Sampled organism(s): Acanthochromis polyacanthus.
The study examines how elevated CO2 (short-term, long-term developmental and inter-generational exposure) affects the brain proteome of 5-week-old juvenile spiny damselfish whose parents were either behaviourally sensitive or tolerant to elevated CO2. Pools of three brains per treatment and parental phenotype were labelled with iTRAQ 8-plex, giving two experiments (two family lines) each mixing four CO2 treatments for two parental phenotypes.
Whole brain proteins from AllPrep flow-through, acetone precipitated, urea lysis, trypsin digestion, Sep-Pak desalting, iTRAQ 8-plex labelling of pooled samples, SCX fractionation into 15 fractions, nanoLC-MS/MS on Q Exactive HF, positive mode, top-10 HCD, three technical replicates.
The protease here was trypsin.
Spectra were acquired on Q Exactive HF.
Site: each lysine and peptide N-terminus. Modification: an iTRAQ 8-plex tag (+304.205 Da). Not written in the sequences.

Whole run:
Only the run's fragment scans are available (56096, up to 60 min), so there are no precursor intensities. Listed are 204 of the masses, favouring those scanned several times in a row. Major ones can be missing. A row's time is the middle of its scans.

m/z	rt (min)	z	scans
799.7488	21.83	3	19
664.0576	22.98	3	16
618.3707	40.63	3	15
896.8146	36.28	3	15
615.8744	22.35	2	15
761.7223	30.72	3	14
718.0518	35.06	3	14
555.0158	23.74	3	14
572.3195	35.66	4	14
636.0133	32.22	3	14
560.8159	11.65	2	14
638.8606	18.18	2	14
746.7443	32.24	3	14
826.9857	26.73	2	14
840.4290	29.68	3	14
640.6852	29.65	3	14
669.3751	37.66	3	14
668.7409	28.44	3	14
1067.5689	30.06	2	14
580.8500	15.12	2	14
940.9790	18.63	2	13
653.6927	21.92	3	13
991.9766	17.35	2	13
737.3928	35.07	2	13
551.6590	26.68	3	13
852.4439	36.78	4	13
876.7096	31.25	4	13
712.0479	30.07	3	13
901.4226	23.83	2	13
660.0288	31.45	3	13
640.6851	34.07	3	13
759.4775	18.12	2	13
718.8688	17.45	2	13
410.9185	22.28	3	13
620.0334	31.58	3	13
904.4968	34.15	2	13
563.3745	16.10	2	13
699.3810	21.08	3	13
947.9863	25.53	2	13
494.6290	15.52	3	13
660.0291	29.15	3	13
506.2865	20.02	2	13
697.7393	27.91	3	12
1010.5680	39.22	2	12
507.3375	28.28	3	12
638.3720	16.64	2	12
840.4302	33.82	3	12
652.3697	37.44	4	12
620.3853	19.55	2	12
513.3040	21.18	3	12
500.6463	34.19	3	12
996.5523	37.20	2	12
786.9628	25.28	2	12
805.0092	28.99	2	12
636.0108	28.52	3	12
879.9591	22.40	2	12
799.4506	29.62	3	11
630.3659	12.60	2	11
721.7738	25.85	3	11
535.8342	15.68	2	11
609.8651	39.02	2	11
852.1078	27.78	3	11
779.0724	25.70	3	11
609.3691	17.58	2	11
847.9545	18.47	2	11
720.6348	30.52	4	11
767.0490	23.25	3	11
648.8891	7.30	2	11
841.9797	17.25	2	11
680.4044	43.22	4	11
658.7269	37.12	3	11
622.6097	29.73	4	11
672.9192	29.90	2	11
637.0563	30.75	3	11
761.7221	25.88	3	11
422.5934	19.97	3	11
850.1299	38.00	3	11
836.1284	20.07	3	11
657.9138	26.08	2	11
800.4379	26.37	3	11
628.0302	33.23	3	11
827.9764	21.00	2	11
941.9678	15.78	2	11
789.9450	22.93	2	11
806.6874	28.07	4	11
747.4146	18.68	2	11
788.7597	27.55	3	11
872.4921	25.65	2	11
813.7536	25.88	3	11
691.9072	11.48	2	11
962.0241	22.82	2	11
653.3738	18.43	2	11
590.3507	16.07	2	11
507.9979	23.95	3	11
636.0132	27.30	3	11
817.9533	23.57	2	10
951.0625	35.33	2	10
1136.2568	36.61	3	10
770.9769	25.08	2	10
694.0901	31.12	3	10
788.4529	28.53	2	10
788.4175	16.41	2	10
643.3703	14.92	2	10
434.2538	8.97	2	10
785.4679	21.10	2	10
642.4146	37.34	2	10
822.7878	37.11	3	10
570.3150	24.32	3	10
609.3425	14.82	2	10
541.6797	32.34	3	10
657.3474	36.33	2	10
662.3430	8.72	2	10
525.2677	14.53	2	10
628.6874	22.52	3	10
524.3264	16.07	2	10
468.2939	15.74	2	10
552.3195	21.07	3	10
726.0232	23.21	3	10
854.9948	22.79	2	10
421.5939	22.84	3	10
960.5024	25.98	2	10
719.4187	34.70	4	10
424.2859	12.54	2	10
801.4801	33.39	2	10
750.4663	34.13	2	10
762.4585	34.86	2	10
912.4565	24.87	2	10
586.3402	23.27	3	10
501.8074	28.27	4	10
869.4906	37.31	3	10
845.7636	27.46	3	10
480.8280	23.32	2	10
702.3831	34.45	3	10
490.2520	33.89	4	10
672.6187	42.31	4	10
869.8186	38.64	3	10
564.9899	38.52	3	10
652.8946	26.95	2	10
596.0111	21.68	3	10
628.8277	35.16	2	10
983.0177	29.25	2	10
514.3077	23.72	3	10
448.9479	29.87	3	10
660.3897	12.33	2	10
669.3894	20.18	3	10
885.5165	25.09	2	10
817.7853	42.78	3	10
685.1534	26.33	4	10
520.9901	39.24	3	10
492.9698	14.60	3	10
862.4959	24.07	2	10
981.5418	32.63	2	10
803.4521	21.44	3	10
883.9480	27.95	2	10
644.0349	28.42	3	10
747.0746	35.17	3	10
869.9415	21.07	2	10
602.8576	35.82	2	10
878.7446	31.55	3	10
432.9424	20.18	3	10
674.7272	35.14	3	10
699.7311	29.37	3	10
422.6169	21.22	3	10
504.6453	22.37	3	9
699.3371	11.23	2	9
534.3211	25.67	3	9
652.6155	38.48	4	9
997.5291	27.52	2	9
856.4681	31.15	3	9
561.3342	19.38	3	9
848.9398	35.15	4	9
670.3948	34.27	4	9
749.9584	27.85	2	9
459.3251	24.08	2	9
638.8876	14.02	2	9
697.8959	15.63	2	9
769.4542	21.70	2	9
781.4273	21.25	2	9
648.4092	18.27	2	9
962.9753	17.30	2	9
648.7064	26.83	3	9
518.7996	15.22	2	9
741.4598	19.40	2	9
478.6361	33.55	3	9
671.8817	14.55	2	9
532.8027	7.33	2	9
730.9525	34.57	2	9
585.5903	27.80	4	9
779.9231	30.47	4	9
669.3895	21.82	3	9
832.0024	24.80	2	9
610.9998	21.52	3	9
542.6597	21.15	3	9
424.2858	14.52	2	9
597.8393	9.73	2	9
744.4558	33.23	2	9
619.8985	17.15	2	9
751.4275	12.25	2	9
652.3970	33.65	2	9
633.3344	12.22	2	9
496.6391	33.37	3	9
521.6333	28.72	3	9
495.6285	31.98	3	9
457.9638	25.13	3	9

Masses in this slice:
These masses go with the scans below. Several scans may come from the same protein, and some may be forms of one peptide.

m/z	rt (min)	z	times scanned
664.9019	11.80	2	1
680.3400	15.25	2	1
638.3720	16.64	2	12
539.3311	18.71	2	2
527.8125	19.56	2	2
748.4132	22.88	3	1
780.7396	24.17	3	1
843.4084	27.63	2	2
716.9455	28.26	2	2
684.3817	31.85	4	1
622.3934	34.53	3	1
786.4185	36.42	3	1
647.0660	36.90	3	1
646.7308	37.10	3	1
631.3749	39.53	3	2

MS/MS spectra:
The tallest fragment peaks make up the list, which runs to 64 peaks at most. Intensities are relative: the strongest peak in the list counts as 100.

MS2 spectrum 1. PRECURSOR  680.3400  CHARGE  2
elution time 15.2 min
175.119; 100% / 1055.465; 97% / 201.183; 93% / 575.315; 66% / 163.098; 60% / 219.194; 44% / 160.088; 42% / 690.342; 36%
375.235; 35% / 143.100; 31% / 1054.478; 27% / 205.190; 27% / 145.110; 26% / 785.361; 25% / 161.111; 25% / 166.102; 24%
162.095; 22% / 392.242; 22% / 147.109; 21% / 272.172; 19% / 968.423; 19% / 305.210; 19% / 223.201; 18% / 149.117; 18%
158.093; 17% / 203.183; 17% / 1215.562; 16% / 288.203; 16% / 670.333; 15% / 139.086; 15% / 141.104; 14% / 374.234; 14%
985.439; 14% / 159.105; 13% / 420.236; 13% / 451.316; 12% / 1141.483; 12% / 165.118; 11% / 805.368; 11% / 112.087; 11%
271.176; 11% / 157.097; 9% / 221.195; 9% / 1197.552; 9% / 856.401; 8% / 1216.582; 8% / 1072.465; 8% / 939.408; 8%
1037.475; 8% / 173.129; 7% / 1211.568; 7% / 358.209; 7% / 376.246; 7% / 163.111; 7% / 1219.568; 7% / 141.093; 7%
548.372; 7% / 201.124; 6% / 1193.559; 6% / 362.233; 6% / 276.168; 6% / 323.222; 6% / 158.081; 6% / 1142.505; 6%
Possible identities: {"SYDDAESLR": "99%"}
Fragment matches:
112.087: immonium R-17
158.093: y1-17
175.119: y1
271.176: y2-17
288.203: y2
305.210: intact tag
358.209: y3-17
375.235: y3
392.242: b1
575.315: y5
670.333: b3
690.342: y6
785.361: b4
805.368: y7
856.401: b5
968.423: y8
985.439: b6
1072.465: b7

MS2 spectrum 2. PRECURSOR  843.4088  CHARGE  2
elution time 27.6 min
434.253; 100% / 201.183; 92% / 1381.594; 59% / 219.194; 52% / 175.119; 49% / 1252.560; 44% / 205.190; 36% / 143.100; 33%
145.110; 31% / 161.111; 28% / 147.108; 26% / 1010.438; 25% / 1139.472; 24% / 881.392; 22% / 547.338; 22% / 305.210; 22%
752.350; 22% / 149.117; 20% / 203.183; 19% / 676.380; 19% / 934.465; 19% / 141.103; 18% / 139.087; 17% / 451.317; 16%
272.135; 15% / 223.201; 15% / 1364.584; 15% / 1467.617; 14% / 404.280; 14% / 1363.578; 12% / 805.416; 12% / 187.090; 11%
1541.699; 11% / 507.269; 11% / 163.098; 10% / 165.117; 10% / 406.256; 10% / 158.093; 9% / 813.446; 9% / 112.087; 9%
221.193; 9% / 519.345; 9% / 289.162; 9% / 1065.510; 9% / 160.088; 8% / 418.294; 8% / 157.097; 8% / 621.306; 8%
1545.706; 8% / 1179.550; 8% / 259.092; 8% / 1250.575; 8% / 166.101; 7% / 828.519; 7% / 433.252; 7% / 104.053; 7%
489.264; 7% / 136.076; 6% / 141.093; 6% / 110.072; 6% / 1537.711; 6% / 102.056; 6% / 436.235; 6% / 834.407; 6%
Possible identities: {"ELEEEMNAFNR": "99%"}
Fragment matches:
102.056: immonium E
104.053: immonium M
112.087: immonium R-17
158.093: y1-17
175.119: y1
272.135: y2-17
289.162: y2
305.210: intact tag
406.256: a1
434.253: b1
436.235: y3
507.269: y4
519.345: a2
547.338: b2
621.306: y5
676.380: b3
752.350: y6
805.416: b4
834.407: precursor-18^2
881.392: y7
934.465: b5
1010.438: y8
1065.510: b6
1139.472: y9
1179.550: b7
1250.575: b8
1252.560: y10

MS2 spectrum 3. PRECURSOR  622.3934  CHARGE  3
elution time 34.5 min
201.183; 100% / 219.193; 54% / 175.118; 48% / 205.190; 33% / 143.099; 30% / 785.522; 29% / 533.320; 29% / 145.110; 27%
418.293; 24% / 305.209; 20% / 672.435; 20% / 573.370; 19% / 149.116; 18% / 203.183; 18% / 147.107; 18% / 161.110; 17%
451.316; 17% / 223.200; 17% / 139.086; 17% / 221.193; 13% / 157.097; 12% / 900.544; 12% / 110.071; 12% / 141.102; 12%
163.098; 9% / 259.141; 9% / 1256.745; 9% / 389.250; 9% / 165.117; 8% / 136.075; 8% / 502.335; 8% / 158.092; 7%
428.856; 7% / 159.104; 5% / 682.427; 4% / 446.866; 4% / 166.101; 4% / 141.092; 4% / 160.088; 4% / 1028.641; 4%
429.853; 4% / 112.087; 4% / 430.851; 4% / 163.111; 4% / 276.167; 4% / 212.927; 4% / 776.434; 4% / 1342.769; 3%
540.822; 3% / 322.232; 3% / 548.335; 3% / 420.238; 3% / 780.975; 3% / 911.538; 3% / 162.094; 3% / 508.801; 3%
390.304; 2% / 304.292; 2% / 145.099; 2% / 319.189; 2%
Possible identities: {"LDKDIVALLTR": "99%"}
Fragment matches:
112.087: immonium R-17
158.092: y1-17
175.118: y1
259.141: y2-17
276.167: y2
389.250: y3
390.304: a1
418.293: b1
502.335: y4
533.320: b2
540.822: b4^2
573.370: y5
672.435: y6
682.427: b7^2
785.522: y7
900.544: y8

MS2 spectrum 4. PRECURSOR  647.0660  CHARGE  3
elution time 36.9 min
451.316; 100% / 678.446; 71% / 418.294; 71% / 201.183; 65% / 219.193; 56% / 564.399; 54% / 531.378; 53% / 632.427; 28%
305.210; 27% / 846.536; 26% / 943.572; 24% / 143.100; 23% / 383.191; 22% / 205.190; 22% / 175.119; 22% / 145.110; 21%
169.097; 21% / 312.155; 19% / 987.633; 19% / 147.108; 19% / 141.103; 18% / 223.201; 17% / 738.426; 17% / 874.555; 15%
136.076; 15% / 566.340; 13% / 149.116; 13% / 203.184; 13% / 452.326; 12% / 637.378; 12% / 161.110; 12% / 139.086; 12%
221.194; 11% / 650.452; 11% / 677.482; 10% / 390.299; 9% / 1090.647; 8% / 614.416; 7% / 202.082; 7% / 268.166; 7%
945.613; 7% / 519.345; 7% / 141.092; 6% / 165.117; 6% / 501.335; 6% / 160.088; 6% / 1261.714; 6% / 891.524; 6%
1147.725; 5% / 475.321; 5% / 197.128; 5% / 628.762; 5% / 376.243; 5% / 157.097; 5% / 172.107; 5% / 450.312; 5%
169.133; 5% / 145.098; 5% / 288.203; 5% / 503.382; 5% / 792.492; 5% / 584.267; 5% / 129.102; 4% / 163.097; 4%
Possible identities: {"LLFPAVDSNLLK with an M+1 precursor": "90%", "LLFPAVDSN[Deamidated]LLK": "5%"}
A deamidated peptide is hard to tell from a heavier isotope of the unmodified one.
Fragment matches, taking the likeliest candidate:
268.166: int(PAV)
305.210: intact tag
383.191: int(PAVD)
390.299: a1
418.294: b1
451.316: y1
503.382: a2
531.378: b2
564.399: y2
584.267: int(PAVDSN)
650.452: a3
677.482: y3
678.446: b3
846.536: b5
1261.714: b9

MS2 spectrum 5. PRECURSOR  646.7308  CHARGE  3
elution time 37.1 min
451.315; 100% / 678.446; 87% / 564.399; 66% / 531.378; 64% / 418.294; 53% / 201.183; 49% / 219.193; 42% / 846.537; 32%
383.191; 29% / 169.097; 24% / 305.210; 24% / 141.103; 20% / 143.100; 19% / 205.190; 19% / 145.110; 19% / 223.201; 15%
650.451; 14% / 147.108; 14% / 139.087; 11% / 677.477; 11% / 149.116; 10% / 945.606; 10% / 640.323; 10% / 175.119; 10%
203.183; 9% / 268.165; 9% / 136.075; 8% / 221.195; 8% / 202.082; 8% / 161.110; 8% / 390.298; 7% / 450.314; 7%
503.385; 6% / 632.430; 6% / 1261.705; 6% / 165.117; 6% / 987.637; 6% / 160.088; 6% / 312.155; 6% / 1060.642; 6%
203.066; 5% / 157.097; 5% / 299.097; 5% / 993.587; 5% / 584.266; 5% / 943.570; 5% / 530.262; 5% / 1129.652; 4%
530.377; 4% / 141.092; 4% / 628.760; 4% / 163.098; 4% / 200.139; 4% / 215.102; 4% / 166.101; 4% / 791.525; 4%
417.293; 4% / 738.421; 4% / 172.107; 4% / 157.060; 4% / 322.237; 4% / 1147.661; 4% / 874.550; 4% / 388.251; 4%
Possible identities: {"LLFPAVDSNLLK": "99%"}
Fragment matches:
141.103: int(PA-28)
169.097: int(PA)
202.082: int(SN)
203.066: int(DS)
215.102: int(VD)
268.165: int(PAV)
305.210: intact tag
383.191: int(PAVD)
390.298: a1
418.294: b1
451.315: y1
503.385: a2
531.378: b2
564.399: y2
584.266: int(PAVDSN)
650.451: a3
677.477: y3
678.446: b3
791.525: y4
846.537: b5
945.606: b6
993.587: y6
1129.652: b8-18
1147.661: b8
1261.705: b9

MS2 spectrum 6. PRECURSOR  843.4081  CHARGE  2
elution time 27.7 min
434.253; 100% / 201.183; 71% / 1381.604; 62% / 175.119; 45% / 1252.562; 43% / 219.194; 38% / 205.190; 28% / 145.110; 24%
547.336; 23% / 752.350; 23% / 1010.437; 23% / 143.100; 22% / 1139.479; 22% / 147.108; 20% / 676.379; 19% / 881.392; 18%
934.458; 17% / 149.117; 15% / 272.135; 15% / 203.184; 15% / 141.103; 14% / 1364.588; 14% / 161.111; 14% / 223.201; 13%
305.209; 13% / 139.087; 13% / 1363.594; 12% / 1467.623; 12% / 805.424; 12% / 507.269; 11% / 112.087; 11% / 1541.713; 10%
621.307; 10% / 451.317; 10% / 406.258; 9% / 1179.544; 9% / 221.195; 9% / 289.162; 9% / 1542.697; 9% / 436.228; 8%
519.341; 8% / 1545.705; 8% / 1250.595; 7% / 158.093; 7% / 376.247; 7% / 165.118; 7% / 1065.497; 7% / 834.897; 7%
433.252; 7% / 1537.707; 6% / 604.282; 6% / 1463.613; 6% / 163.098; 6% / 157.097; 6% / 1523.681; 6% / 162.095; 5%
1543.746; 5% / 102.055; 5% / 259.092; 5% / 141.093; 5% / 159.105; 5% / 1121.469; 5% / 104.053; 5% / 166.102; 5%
Same precursor as scan 2 and at about the same time. Recurring here: scan 2's y3, y4, y5, y6, y7, y8, y9 and y10.
Possible identities: {"ELEEEMNAFNR": "99%"}
Fragment matches:
102.055: immonium E
104.053: immonium M
112.087: immonium R-17
158.093: y1-17
175.119: y1
259.092: int(EE)
272.135: y2-17
289.162: y2
406.258: a1
434.253: b1
436.228: y3
507.269: y4
519.341: a2
547.336: b2
604.282: y5-17
621.307: y5
676.379: b3
752.350: y6
805.424: b4
834.897: precursor-17^2
881.392: y7
934.458: b5
1010.437: y8
1065.497: b6
1121.469: y9-18
1139.479: y9
1179.544: b7
1250.595: b8
1252.562: y10

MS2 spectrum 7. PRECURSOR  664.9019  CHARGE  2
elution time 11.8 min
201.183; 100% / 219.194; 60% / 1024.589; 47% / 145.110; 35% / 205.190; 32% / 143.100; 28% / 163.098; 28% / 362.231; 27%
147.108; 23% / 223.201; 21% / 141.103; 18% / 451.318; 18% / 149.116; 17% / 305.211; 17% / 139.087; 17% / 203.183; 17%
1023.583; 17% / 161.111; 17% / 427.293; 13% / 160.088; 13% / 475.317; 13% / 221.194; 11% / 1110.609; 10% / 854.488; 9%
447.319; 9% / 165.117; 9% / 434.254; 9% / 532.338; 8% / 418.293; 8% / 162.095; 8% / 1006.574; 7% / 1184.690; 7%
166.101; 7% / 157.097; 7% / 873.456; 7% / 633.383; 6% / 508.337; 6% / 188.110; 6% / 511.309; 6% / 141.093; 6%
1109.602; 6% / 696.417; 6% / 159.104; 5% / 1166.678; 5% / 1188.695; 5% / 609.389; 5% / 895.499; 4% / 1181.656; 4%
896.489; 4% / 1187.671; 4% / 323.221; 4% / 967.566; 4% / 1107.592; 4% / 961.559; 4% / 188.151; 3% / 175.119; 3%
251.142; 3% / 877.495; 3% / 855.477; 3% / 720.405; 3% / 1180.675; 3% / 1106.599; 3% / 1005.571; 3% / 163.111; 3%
Possible identities: {"GLGTSTGK": "90%"}
Fragment matches:
305.211: intact tag
362.231: b1
447.319: a2
451.318: y1
475.317: b2
508.337: y2
532.338: b3
609.389: y3
633.383: b4
696.417: y4
720.405: b5
854.488: y6
967.566: y7

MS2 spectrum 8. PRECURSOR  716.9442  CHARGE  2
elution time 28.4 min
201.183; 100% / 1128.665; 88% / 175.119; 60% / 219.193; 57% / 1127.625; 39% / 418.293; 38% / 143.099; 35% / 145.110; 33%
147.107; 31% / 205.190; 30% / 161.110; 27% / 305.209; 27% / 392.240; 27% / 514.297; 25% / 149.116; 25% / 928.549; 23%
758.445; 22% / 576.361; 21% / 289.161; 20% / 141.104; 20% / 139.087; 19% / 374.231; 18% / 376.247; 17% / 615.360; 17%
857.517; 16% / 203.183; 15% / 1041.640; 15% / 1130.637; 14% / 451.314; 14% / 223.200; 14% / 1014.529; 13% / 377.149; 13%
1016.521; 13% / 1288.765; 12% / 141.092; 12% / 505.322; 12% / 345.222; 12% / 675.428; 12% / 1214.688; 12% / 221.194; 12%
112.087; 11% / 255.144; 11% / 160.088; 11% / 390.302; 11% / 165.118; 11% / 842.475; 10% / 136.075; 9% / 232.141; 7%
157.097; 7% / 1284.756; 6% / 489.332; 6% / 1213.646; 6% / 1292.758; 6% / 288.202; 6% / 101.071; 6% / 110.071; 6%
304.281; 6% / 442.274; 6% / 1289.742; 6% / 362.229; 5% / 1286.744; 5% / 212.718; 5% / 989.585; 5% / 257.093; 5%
Possible identities: {"SLAVSGLGVIGR": "99%"}
Fragment matches:
112.087: immonium R-17
175.119: y1
232.141: y2
305.209: intact tag
345.222: y3
392.240: b1
505.322: b2
576.361: b3
675.428: b4
758.445: y8
857.517: y9
928.549: y10
989.585: b8
1041.640: y11

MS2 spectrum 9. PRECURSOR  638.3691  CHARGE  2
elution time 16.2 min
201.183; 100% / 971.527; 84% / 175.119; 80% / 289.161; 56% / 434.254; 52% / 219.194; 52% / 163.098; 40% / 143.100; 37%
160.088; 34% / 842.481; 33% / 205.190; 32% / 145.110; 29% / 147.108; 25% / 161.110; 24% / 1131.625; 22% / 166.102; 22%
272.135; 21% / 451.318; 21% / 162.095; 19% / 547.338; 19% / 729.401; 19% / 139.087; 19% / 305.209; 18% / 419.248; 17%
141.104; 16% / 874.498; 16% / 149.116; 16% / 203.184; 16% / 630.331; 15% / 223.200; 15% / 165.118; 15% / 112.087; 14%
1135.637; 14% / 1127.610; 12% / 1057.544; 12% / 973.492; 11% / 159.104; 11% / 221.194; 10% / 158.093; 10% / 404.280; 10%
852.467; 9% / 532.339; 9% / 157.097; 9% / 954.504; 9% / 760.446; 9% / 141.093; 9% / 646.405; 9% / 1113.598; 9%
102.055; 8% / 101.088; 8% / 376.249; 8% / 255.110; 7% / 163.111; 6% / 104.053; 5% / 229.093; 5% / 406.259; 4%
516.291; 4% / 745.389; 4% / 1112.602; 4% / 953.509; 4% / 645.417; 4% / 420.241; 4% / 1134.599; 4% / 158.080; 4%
Possible identities: {"EIVNNINR": "99%"}
Fragment matches:
102.055: immonium E
112.087: immonium R-17
158.093: y1-17
175.119: y1
272.135: y2-17
289.161: y2
406.259: a1
434.254: b1
516.291: y4
547.338: b2
630.331: y5
646.405: b3
729.401: y6
760.446: b4
842.481: y7
874.498: b5

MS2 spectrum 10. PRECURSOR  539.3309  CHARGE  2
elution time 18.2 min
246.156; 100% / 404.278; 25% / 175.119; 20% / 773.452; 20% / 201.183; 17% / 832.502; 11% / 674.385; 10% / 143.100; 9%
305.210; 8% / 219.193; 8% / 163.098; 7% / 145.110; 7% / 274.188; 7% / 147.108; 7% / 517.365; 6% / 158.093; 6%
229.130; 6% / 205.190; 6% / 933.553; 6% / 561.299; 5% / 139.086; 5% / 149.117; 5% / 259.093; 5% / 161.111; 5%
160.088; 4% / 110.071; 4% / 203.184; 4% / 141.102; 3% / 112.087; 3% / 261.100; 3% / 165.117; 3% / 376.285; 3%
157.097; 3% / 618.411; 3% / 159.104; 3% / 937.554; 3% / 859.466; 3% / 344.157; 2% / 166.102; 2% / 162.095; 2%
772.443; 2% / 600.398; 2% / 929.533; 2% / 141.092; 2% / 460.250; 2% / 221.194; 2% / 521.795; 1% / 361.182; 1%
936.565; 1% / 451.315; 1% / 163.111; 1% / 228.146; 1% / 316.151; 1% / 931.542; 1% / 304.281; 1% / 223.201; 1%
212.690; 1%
Possible identities: {"VLTVDAR": "99%"}
Fragment matches:
112.087: immonium R-17
158.093: y1-17
175.119: y1
228.146: y2-18
229.130: y2-17
246.156: y2
305.210: intact tag
316.151: int(TVD)
344.157: y3-17
361.182: y3
376.285: a1
404.278: b1
460.250: y4
517.365: b2
561.299: y5
600.398: b3-18
618.411: b3
674.385: y6
832.502: b5

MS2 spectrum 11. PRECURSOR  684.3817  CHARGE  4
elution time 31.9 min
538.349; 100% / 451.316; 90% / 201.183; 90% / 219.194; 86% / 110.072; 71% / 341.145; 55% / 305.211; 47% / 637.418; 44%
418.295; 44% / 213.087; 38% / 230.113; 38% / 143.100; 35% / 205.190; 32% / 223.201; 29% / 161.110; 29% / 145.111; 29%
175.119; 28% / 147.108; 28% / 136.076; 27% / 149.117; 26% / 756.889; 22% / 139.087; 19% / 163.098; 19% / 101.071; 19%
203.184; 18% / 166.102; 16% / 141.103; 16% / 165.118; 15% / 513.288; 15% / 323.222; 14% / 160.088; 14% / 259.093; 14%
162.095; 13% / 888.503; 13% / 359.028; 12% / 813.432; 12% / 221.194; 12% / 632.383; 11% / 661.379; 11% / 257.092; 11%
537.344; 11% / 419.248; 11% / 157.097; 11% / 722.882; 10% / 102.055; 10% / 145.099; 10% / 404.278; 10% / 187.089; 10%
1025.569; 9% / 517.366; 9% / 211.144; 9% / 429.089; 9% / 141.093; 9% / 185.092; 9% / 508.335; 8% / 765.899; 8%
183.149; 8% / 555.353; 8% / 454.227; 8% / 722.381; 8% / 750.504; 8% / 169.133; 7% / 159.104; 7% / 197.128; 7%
Possible identities: {"NLELGGHVGFDSLPDQLVSK with an M+1 precursor": "98%"}
Fragment matches:
101.071: immonium Q
102.055: immonium E
110.072: immonium H
305.211: intact tag
341.145: int(PDQ)
419.248: b1
451.316: y1
454.227: int(LPDQ)
513.288: b7^2
538.349: y2
637.418: y3
661.379: b3
722.381: b11^2
722.882: b11^2 M+1
750.504: y4
756.889: b12-18^2
765.899: b12^2
813.432: b13-18^2
888.503: b6
1025.569: b7

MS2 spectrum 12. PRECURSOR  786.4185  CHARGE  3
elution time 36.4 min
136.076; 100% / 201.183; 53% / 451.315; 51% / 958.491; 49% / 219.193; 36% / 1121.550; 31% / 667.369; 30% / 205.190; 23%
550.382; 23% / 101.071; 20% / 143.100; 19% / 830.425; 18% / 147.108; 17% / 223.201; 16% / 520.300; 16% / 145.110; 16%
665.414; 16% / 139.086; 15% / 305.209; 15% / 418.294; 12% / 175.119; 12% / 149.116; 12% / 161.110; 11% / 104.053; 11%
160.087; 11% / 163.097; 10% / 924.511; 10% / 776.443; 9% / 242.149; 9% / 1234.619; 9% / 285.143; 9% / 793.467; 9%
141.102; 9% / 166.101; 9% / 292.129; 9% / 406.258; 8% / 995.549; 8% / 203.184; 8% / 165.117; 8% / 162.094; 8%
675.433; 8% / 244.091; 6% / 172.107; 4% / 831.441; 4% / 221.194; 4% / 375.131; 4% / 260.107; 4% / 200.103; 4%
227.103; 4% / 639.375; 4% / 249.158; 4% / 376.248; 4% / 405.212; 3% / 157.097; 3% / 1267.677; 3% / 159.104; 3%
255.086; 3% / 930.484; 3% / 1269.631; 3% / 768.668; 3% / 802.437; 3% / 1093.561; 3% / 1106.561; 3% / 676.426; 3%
Possible identities: {"TNFYQYIQAMQDVK": "99%"}
Fragment matches:
101.071: immonium Q
104.053: immonium M
136.076: immonium Y
172.107: int(QA-28)
200.103: int(QA)
242.149: int(IQ)
244.091: int(QD)
260.107: int(MQ)
292.129: int(YQ)
305.209: intact tag
375.131: int(MQD)
405.212: int(QYI)
406.258: b1
451.315: y1
520.300: b2
550.382: y2
639.375: a3
665.414: y3
667.369: b3
776.443: y4-17
793.467: y4
802.437: a4
830.425: b4
924.511: y5
958.491: b5
995.549: y6
1093.561: a6
1106.561: y7-17
1121.550: b6
1234.619: b7

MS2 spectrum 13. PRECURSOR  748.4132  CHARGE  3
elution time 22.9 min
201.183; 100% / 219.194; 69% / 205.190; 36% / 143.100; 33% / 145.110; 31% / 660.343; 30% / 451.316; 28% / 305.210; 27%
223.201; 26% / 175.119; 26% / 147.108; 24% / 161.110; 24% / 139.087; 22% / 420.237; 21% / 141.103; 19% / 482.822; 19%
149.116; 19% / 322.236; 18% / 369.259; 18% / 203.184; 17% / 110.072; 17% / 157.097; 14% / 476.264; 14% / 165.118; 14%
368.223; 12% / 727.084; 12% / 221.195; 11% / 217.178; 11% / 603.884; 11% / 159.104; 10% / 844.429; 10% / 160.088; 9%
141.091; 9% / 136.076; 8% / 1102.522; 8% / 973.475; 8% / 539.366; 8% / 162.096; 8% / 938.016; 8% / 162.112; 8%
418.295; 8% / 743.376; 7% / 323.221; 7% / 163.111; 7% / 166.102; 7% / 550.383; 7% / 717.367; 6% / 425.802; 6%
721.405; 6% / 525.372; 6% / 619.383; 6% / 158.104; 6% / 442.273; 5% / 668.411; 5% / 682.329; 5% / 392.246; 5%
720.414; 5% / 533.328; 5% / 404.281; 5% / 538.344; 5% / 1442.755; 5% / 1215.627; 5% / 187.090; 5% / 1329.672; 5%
Possible identities: {"KLNLEETM[Oxidation]PSPFGR": "90%"}
Fragment matches:
175.119: y1
305.210: intact tag
369.259: b1^2
425.802: b2^2
476.264: y4
482.822: b3^2
539.366: b4^2
603.884: b5^2
660.343: y6
668.411: b6^2
727.084: precursor-64^3
844.429: y8-64
973.475: y9-64
1102.522: y10-64

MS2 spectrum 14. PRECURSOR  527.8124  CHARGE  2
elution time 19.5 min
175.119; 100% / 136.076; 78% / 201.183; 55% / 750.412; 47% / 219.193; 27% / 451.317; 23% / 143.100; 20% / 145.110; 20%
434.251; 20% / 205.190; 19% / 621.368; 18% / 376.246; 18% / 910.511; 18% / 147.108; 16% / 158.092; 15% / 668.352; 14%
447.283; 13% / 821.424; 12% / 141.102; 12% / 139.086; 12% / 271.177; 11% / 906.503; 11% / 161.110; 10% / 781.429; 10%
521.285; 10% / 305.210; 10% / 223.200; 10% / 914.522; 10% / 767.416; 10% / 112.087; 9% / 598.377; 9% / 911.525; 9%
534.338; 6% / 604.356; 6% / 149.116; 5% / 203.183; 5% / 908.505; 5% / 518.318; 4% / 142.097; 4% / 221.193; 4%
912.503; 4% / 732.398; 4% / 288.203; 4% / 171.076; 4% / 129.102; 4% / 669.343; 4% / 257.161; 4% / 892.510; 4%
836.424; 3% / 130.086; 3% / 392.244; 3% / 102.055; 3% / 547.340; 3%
Possible identities: unidentified

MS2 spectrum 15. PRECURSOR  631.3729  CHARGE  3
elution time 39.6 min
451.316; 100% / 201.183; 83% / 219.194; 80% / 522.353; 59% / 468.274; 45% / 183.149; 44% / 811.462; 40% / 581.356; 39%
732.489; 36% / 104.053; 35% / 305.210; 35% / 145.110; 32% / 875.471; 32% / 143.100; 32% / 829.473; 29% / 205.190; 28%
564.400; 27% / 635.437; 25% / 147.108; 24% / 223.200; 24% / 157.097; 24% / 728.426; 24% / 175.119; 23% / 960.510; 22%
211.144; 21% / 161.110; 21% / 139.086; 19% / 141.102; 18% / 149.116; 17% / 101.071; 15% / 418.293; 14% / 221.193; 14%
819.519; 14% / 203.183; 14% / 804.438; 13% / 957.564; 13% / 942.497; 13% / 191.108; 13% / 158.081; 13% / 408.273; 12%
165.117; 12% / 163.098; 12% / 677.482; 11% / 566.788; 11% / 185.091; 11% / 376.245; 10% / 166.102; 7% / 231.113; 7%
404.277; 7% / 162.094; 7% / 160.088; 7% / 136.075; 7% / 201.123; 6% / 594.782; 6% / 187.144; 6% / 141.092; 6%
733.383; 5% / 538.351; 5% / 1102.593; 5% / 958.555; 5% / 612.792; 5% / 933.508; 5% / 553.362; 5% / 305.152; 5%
Possible identities: {"YIFTMLSPLAK": "90%"}
Fragment matches:
104.053: immonium M
136.075: immonium Y
305.210: intact tag
451.316: y1
468.274: b1
522.353: y2
553.362: a2
581.356: b2
635.437: y3
728.426: b3
732.489: y4
811.462: b4-18
819.519: y5
829.473: b4
942.497: b5-18
960.510: b5

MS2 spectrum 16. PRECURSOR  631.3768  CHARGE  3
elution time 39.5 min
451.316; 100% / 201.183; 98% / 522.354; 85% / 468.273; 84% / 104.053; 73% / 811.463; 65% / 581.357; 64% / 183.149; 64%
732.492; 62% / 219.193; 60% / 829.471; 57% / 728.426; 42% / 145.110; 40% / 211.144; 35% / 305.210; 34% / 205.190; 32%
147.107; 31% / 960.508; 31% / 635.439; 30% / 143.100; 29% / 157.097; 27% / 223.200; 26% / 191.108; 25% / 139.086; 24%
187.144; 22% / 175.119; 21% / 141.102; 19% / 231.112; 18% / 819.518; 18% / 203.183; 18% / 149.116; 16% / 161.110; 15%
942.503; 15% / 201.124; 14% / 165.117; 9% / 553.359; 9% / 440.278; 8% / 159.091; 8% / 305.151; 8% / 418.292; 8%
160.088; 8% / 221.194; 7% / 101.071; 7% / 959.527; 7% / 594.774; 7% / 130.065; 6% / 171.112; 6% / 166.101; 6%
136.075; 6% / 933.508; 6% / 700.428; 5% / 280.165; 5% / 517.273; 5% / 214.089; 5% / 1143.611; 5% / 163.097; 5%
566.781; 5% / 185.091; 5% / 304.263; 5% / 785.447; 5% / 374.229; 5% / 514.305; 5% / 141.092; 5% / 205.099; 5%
The same precursor as scan 15 and at about the same time. The peaks in common include scan 15's b3, b4, b5, y1, y2, y3, y4 and y5.
Possible identities: {"YIFTMLSPLAK": "99%"}
Fragment matches:
104.053: immonium M
136.075: immonium Y
157.097: int(SP-28)
183.149: int(PL-28)
185.091: int(SP)
201.124: int(LS)
211.144: int(PL)
305.210: intact tag
440.278: a1
451.316: y1
468.273: b1
522.354: y2
553.359: a2
581.357: b2
635.439: y3
700.428: a3
728.426: b3
732.492: y4
811.463: b4-18
819.518: y5
829.471: b4
942.503: b5-18
960.508: b5

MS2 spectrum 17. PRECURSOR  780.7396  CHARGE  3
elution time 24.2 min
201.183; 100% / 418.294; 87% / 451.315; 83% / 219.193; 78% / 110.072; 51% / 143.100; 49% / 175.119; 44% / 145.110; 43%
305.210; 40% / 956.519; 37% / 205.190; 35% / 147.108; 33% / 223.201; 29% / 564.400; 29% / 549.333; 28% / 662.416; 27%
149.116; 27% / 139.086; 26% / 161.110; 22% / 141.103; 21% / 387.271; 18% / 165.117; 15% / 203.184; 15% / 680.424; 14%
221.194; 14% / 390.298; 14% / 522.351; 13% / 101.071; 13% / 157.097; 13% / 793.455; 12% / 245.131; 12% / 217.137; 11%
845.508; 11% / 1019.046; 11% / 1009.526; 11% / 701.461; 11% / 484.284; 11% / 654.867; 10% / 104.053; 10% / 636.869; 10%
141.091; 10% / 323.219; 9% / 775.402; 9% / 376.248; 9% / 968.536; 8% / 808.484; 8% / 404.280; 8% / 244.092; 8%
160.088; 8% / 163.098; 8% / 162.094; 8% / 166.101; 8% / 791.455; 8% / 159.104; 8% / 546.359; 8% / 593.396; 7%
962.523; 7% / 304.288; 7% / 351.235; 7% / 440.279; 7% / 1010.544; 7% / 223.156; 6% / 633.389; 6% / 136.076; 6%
Possible identities: {"IMIMTDQDQDGSHIK": "99%"}
Fragment matches:
101.071: immonium Q
104.053: immonium M
110.072: immonium H
305.210: intact tag
351.235: y3^2
390.298: a1
418.294: b1
451.315: y1
549.333: b2
564.400: y2
662.416: b3
701.461: y3
793.455: b4
845.508: y5
1009.526: b6

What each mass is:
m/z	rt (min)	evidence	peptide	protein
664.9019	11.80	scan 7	GLGTSTGK	DNA topoisomerase 2 (A0A3Q1GIM0)
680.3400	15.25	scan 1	SYDDAESLR	DNA topoisomerase 2 (A0A3Q1GIM0)
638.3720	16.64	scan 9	EIVNNINR	DNA topoisomerase 2 (A0A3Q1GIM0)
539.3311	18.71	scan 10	VLTVDAR	sn-1-specific diacylglycerol lipase ABHD11 (A0A3Q1FM71)
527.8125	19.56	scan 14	unlabelled	-
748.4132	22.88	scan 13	KLNLEETM[Oxidation]PSPFGR	DNA topoisomerase 2 (A0A3Q1GIM0)
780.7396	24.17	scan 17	IMIMTDQDQDGSHIK	DNA topoisomerase 2 (A0A3Q1GIM0)
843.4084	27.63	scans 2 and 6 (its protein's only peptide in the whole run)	ELEEEMNAFNR	Septin (A0A3Q1EXV0) (rests on one peptide)
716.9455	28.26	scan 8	SLAVSGLGVIGR	DNA topoisomerase 2 (A0A3Q1GIM0)
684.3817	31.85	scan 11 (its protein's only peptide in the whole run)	NLELGGHVGFDSLPDQLVSK with an M+1 precursor	Septin (A0A3Q1EXV0) (rests on one peptide)
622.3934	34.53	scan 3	LDKDIVALLTR	DNA topoisomerase 2 (A0A3Q1GIM0)
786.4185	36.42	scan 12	TNFYQYIQAMQDVK	sn-1-specific diacylglycerol lipase ABHD11 (A0A3Q1FM71)
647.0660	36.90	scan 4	LLFPAVDSNLLK with an M+1 precursor	DNA topoisomerase 2 (A0A3Q1GIM0)
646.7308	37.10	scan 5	LLFPAVDSNLLK	DNA topoisomerase 2 (A0A3Q1GIM0)
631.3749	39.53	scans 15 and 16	YIFTMLSPLAK	DNA topoisomerase 2 (A0A3Q1GIM0)

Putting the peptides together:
- Scans 1, 3, 4, 5, 7, 8, 9, 13, 15, 16 and 17: 9 peptides of DNA topoisomerase 2 (A0A3Q1GIM0). These scans cover residues 241-251, 477-488, 531-539, 546-560, 625-632, 815-837, 881-888 and 1216-1229 of its 1606 residues.
- Scans 2, 6 and 11: 2 peptides of Septin (A0A3Q1EXV0). These scans cover residues 16-35 and 388-398 of its 444 residues.
- Scans 10 and 12: 2 peptides of sn-1-specific diacylglycerol lipase ABHD11 (A0A3Q1FM71). These scans cover residues 89-95 and 167-180 of its 308 residues.